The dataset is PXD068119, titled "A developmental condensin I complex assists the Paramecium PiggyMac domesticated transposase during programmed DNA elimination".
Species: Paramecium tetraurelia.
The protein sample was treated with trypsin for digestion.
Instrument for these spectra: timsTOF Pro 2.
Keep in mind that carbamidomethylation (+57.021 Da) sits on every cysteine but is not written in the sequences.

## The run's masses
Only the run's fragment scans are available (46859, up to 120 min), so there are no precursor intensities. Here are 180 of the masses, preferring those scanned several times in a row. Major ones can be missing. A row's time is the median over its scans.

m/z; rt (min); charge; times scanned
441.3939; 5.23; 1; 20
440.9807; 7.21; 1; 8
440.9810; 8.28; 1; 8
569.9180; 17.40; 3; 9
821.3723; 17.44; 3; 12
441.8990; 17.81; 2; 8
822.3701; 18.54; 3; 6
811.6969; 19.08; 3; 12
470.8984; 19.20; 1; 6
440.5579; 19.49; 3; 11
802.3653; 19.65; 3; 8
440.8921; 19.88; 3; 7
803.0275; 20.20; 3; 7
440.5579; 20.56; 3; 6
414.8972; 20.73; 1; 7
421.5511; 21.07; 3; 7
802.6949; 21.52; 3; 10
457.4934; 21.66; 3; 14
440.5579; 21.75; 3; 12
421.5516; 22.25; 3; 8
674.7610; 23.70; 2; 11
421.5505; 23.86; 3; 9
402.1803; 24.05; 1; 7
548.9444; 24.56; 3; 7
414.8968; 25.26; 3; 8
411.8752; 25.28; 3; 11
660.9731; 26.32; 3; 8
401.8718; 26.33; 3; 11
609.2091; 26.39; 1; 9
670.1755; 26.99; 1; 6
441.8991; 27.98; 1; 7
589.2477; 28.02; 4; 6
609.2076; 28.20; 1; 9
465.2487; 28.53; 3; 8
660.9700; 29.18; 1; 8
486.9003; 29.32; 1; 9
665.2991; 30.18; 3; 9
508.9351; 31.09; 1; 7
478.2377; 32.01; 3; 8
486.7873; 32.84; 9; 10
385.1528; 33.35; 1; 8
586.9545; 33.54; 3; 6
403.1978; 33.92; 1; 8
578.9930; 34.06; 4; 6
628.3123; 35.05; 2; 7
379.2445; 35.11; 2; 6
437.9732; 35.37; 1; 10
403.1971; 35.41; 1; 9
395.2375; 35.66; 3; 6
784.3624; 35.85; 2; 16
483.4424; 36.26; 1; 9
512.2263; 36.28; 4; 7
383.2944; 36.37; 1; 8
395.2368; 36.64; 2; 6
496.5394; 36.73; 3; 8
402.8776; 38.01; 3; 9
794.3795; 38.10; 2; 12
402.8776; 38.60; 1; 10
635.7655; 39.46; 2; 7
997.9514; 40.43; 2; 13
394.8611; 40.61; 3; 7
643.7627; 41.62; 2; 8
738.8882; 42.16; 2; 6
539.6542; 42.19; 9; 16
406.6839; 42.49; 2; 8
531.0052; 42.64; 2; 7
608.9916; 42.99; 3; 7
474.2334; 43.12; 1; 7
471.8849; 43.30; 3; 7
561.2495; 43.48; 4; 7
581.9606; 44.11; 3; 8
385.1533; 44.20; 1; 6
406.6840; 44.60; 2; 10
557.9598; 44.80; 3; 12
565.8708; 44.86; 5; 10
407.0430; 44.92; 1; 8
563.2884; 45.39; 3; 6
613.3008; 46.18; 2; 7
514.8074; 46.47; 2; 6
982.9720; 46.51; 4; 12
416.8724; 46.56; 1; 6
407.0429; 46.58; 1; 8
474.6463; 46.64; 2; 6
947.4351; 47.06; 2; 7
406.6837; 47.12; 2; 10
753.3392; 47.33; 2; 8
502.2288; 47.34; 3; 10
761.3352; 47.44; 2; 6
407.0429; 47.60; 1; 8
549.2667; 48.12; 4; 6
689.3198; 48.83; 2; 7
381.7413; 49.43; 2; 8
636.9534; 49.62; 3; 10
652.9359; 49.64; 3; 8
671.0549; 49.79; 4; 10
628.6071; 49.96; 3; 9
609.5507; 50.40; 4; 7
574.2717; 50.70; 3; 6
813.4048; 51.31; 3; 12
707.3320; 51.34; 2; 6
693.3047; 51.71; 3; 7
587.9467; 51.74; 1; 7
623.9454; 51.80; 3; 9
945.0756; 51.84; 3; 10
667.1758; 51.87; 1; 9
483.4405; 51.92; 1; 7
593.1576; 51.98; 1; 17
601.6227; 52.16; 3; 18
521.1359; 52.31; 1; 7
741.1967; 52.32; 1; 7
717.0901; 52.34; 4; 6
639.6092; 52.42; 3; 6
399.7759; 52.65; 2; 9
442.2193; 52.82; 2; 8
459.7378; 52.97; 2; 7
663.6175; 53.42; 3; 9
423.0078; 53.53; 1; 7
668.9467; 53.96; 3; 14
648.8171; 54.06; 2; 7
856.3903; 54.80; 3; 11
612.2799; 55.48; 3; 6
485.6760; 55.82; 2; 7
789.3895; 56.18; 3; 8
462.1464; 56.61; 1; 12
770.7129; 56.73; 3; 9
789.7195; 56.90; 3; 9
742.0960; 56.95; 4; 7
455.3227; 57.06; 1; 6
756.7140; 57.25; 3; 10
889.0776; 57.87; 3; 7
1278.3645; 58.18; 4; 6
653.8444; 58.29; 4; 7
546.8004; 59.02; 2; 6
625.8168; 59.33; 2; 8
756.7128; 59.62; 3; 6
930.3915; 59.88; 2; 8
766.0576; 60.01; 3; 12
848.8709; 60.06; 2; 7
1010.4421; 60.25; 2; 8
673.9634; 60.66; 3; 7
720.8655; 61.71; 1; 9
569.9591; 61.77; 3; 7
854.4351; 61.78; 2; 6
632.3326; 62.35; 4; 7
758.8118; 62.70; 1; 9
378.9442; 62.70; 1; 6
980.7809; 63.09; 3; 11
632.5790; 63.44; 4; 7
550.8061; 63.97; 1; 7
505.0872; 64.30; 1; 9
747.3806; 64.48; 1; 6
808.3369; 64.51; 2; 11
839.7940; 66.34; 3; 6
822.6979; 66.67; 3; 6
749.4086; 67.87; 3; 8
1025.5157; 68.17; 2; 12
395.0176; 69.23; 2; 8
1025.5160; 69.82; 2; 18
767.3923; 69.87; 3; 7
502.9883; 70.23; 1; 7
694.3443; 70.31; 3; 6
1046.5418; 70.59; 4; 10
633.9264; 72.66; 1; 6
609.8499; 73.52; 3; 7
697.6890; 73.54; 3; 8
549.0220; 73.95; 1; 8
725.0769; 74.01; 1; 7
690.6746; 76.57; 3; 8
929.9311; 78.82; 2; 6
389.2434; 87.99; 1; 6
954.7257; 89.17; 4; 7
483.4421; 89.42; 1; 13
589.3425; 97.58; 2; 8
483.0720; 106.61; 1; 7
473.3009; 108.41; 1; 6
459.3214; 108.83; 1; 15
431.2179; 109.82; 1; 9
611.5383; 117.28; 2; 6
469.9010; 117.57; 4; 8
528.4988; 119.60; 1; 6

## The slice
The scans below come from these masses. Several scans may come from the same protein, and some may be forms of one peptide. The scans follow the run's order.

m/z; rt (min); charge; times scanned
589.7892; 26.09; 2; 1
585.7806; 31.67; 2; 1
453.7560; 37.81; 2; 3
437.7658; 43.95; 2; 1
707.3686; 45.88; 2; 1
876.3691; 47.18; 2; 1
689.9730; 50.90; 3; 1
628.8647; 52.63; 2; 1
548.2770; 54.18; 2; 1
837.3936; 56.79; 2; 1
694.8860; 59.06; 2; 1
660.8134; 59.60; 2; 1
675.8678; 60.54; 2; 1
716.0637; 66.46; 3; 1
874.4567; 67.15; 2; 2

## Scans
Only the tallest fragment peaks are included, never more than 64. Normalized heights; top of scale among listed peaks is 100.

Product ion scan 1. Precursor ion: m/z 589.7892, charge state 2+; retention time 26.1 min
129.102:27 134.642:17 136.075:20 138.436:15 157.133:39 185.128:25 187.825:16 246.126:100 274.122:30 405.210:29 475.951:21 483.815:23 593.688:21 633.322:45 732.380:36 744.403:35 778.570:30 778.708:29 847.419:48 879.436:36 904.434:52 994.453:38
Best match: ALM[+15.9949]DVVESGNK (prob. 0.99)
Protein: Proteasome alpha-type subunits domain-containing protein (GSPATT00029760001, A0BKR2)
Assigned peaks:
129.102  y1-H2O
157.133  a2
185.128  b2
405.210  y4
633.322  y6
847.419  y8
994.453  y9

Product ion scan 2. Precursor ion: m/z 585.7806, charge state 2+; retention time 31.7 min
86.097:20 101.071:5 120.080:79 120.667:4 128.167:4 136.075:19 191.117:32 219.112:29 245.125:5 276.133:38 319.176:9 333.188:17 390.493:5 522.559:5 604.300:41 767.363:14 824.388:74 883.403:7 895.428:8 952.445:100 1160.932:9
Best match: FAGAGYGVDASR (prob. 0.99)
Protein: Ammonium transporter AmtB-like domain-containing protein (GSPATT00022258001, A0E1C2)
Assigned peaks:
120.080  imm F
136.075  imm Y
191.117  a2
219.112  b2
245.125  y2-NH3
276.133  b3
333.188  y3
604.300  y6
767.363  y7
824.388  y8
895.428  y9
952.445  y10

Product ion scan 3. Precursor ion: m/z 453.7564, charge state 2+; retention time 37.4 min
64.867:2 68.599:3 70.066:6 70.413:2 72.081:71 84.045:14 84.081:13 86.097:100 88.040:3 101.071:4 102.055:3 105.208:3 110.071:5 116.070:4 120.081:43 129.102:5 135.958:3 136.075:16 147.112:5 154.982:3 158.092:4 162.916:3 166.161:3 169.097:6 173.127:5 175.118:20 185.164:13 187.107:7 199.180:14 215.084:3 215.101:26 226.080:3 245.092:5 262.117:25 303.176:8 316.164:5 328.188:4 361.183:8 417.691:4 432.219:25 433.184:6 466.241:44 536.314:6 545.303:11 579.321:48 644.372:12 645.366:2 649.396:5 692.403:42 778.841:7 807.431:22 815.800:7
Best match: VDILYQR (prob. 0.99)
Protein: Uncharacterized protein (GSPATT00011819001, A0CZM9)
Assigned peaks:
72.081  imm V
84.045  imm Q-NH3
86.097  imm L/I
88.040  imm D
101.071  imm Q
136.075  imm Y
158.092  y1-NH3
175.118  y1
187.107  a2
215.101  b2
303.176  y2
328.188  b3
466.241  y3
579.321  y4
692.403  y5
807.431  y6

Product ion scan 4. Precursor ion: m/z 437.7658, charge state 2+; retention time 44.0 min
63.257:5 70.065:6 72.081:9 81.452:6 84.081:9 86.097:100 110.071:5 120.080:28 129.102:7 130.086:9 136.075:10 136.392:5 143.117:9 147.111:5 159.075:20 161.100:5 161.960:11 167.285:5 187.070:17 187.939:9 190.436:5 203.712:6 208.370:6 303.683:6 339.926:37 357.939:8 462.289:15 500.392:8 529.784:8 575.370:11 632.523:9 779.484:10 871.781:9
Best match: DALLLTTK (prob. 0.95)
Protein: Proteasome alpha-type subunits domain-containing protein (GSPATT00029760001, A0BKR2)
Assigned peaks:
84.081  imm K-NH3
86.097  imm L/I
129.102  y1-H2O
130.086  y1-NH3
147.111  y1
159.075  a2
187.070  b2
462.289  y4
575.370  y5

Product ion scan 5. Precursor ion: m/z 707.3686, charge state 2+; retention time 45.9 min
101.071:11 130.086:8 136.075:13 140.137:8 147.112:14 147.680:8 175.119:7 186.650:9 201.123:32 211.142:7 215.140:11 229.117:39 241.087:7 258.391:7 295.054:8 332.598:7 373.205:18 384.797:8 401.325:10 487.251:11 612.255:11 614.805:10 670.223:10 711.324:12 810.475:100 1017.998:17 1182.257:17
Best match: EVVEM[+15.9949]PLLNPEK (prob. 0.90)
Protein: AAA+ ATPase domain-containing protein (GSPATT00012855001, A0D2T0)
Assigned peaks:
130.086  y1-NH3
147.112  y1
201.123  a2
211.142  internal PL
229.117  b2
373.205  y3
487.251  y4
810.475  y7

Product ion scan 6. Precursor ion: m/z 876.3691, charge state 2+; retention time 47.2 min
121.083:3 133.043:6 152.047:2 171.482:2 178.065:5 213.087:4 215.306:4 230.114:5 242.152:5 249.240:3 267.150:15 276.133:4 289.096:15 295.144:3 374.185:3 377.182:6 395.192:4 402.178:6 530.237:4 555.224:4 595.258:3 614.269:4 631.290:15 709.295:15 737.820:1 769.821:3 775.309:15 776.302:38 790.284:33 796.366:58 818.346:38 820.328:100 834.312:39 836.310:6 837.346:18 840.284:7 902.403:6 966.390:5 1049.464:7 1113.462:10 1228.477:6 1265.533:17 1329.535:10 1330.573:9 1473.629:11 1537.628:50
Best match: FFQTDFEQNGSM[+15.9949]ER (prob. 0.99)
Protein: Vacuolar proton pump subunit B (GSPATT00010991001, A0CVK6)
Assigned peaks:
267.150  a2
295.144  b2
377.182  internal FQT
595.258  y5
709.295  y6
820.328  y7-NH3
837.346  y7
966.390  y8
1049.464  y9-CH4SO
1113.462  y9
1228.477  y10
1265.533  y11-CH4SO
1329.535  y11

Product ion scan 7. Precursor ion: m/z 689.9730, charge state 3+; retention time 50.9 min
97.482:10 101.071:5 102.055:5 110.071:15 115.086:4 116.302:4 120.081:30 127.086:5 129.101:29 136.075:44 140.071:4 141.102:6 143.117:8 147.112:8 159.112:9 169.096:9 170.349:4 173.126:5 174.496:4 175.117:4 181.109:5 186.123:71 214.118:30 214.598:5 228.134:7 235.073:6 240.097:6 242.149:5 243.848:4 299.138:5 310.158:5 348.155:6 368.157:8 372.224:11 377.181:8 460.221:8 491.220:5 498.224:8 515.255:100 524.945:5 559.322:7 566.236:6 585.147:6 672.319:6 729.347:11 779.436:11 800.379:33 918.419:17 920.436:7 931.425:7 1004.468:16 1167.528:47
Best match: no reliable match

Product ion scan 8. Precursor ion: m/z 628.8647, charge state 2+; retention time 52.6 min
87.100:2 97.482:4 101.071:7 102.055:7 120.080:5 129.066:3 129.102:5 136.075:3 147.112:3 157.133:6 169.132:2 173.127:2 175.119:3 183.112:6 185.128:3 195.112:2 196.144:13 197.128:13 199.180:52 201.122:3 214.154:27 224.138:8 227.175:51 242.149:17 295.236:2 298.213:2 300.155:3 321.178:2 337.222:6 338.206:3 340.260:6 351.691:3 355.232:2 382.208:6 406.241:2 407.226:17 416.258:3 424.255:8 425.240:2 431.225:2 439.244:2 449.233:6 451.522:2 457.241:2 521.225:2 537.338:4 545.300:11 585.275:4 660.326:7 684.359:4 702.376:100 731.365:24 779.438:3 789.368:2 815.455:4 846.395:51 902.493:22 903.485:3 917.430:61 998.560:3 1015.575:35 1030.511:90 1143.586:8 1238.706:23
Best match: QILSLPGVQSSK (prob. 0.99)
Protein: Glutathione S-transferase (GSPATT00029837001, A0BKY9)
Assigned peaks:
101.071  a1
129.102  y1-H2O
147.112  y1
214.154  a2
224.138  b2-H2O
242.149  b2
321.178  y3
337.222  b3-H2O
338.206  b3-NH3
351.691  y7(2+)
355.232  b3
382.208  internal PGVQ
424.255  b4-H2O
425.240  b4-NH3
431.225  y4-H2O
449.233  y4
537.338  b5-H2O
684.359  y7-H2O
702.376  y7
815.455  y8
902.493  y9
1015.575  y10
Probable second peptide in the scan: ILLADADELQR, 2+, precursor 628.85. Ions: y1 175.119, b2 227.175, b3 340.260, y3 416.258, y4 545.300, y5 660.326, y6 731.365, y7 846.395, y8 917.430, y9 1030.511

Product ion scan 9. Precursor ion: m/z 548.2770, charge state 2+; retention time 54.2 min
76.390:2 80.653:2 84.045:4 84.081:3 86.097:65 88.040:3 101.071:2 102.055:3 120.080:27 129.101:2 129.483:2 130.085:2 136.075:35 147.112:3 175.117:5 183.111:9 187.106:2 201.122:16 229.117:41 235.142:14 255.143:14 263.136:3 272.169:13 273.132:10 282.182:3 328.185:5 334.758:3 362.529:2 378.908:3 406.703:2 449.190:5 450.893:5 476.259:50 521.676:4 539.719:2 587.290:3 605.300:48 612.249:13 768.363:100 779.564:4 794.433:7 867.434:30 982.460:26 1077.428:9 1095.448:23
Best match: LDVYEGFPR (prob. 0.99)
Protein: Glutathione S-transferase (GSPATT00029837001, A0BKY9)
Assigned peaks:
84.045  imm E-H2O
86.097  imm L/I
88.040  imm D
102.055  imm E
120.080  imm F
136.075  imm Y
175.117  y1
201.122  a2
229.117  b2
235.142  internal VY-CO
255.143  y2-NH3
263.136  internal VY
272.169  y2
328.185  b3
476.259  y4
587.290  y5-H2O
605.300  y5
768.363  y6
867.434  y7
982.460  y8

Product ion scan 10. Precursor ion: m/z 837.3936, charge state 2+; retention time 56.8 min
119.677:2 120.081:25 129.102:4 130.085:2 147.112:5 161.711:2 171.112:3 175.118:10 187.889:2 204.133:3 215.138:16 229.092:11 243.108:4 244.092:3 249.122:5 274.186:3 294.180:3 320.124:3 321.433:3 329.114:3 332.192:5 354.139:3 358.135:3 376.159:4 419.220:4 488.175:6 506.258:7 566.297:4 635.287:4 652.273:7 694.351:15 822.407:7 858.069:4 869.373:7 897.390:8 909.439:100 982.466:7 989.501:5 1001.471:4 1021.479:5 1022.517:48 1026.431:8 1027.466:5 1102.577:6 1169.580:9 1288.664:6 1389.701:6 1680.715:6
Best match: FENNFISQGAYEVR (prob. 0.90)
Protein: Vacuolar proton pump subunit B (GSPATT00010991001, A0CVK6)
Assigned peaks:
120.081  imm F
175.118  y1
229.092  internal NN
244.092  internal EN
249.122  a2
274.186  y2
358.135  internal ENN
376.159  internal NNF
488.175  b4-NH3
566.297  y4
652.273  b5
694.351  y6
822.407  y7
909.439  y8
1022.517  y9
1169.580  y10

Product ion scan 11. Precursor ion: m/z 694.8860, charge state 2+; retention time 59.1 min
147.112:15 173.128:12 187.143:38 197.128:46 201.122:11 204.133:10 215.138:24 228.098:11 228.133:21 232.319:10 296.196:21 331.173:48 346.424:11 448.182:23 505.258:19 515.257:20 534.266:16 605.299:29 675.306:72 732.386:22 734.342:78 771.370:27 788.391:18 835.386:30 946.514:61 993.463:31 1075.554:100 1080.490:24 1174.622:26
Best match: ITVETLNISDVGK (prob. 0.99)
Protein: Band 7 domain-containing protein (GSPATT00020826001, A0DVV6)
Assigned peaks:
147.112  y1
173.128  internal TV-CO
187.143  a2
197.128  b2-H2O
201.122  internal TV
204.133  y2
215.138  b2
228.133  internal LN
296.196  b3-H2O
505.258  y5
732.386  y7
946.514  y9
1075.554  y10
1174.622  y11

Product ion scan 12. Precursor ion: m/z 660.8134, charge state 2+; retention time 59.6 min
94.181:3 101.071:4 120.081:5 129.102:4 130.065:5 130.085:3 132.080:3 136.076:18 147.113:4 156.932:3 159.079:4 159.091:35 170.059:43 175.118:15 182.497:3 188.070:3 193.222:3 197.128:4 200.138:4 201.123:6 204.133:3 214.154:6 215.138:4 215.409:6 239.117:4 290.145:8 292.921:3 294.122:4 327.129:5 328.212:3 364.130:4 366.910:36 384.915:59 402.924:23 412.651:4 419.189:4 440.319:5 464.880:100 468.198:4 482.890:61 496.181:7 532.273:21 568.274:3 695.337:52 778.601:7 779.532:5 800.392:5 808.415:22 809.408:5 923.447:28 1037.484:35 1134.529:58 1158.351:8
Best match: WPNDLYLQ[+0.9840]DR (prob. 0.99)
Protein: Bifunctional ligase/repressor BirA (birA, P06709, Escherichia coli), a common contaminant
Assigned peaks:
136.076  imm Y
159.091  imm W
175.118  y1
290.145  y2
327.129  internal PND
419.189  y3
496.181  b4-NH3
532.273  y4
695.337  y5
808.415  y6
923.447  y7
1037.484  y8
1134.529  y9

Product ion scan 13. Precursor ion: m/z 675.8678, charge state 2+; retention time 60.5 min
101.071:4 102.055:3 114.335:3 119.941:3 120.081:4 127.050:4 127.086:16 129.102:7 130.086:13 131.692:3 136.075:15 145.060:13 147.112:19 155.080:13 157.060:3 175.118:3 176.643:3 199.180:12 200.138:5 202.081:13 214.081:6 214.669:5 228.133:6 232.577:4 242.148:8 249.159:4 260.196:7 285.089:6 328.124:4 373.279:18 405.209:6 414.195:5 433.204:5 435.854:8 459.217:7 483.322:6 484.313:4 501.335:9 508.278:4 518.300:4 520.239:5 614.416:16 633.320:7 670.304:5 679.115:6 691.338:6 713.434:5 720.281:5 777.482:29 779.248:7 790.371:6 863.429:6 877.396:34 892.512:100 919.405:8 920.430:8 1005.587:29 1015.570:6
Best match: GSSNLDYIQIIK (prob. 0.99)
Protein: CCT-beta (GSPATT00005131001, A0BPB5)
Assigned peaks:
101.071  imm Q
127.050  b2-H2O
129.102  y1-H2O
130.086  y1-NH3
136.075  imm Y
145.060  b2
147.112  y1
200.138  internal NL-CO
202.081  internal SN
214.081  b3-H2O
228.133  internal NL
242.148  internal IQ
260.196  y2
328.124  b4-H2O
373.279  y3
405.209  internal YIQ
459.217  b5
484.313  y4-NH3
501.335  y4
520.239  internal DYIQ
614.416  y5
720.281  b7-NH3
777.482  y6
892.512  y7
1005.587  y8

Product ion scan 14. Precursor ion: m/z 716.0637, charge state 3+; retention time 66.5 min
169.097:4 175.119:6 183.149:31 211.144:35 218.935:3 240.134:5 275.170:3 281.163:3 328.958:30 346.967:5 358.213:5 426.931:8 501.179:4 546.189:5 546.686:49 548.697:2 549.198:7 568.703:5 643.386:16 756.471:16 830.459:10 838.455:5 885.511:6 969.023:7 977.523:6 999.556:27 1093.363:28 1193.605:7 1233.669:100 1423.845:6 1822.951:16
Best match: IPLFSANGLPHNEIGAQIVR (prob. 0.90)
Protein: Vacuolar proton pump subunit B (GSPATT00010991001, A0CVK6)
Assigned peaks:
175.119  y1
183.149  a2
211.144  b2
358.213  internal PLF
643.386  y6
756.471  y7
885.511  y8
977.523  b19-H2O(2+)
999.556  y9
1233.669  y11
1822.951  y17

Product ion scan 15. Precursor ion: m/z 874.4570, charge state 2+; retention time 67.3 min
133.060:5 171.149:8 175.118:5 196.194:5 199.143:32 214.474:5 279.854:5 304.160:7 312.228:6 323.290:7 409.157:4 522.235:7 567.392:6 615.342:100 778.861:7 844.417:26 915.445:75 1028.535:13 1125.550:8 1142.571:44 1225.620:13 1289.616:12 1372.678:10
Best match: VVLFM[+15.9949]NLANDPTIER (prob. 0.99)
Protein: Vacuolar proton pump subunit B (GSPATT00010991001, A0CVK6)
Assigned peaks:
171.149  a2
175.118  y1
199.143  b2
304.160  y2
312.228  b3
522.235  internal LFM[+15.9949]N
615.342  y5
844.417  y7
915.445  y8
1028.535  y9
1125.550  y10-NH3
1142.571  y10
1225.620  y11-CH4SO
1289.616  y11
1372.678  y12-CH4SO

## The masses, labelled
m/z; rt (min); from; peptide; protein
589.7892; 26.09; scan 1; ALM[+15.9949]DVVESGNK; Proteasome alpha-type subunits domain-containing protein (A0BKR2)
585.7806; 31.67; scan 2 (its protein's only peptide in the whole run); FAGAGYGVDASR; Ammonium transporter AmtB-like domain-containing protein (A0E1C2) (rests on one peptide)
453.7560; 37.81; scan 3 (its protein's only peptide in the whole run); VDILYQR; Uncharacterized protein (A0CZM9) (rests on one peptide)
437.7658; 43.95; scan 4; DALLLTTK; Proteasome alpha-type subunits domain-containing protein (A0BKR2)
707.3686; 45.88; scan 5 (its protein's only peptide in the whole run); EVVEM[+15.9949]PLLNPEK; AAA+ ATPase domain-containing protein (A0D2T0) (rests on one peptide)
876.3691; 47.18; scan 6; FFQTDFEQNGSM[+15.9949]ER; Vacuolar proton pump subunit B (A0CVK6)
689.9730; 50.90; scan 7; unknown; -
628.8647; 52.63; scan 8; QILSLPGVQSSK; Glutathione S-transferase (A0BKY9)
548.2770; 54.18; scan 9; LDVYEGFPR; Glutathione S-transferase (A0BKY9)
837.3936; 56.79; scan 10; FENNFISQGAYEVR; Vacuolar proton pump subunit B (A0CVK6)
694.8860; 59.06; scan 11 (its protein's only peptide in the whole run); ITVETLNISDVGK; Band 7 domain-containing protein (A0DVV6) (rests on one peptide)
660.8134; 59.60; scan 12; WPNDLYLQ[+0.9840]DR; birA of Escherichia coli, a contaminant
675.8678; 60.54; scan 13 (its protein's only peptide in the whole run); GSSNLDYIQIIK; CCT-beta (A0BPB5) (rests on one peptide)
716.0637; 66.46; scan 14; IPLFSANGLPHNEIGAQIVR; Vacuolar proton pump subunit B (A0CVK6)
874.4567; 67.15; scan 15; VVLFM[+15.9949]NLANDPTIER; Vacuolar proton pump subunit B (A0CVK6)

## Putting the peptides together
- Scans 1 and 4: 2 peptides of Proteasome alpha-type subunits domain-containing protein (GSPATT00029760001, A0BKR2). These scans cover residues 184-202 of its 233 residues.
- Scans 6, 10, 14 and 15: 4 peptides of Vacuolar proton pump subunit B (GSPATT00010991001, A0CVK6). These scans cover residues 200-219, 246-274 and 461-474 of its 555 residues.
- Scans 8 and 9: 2 peptides of Glutathione S-transferase (GSPATT00029837001, A0BKY9). These scans cover residues 168-176 and 183-194 of its 216 residues.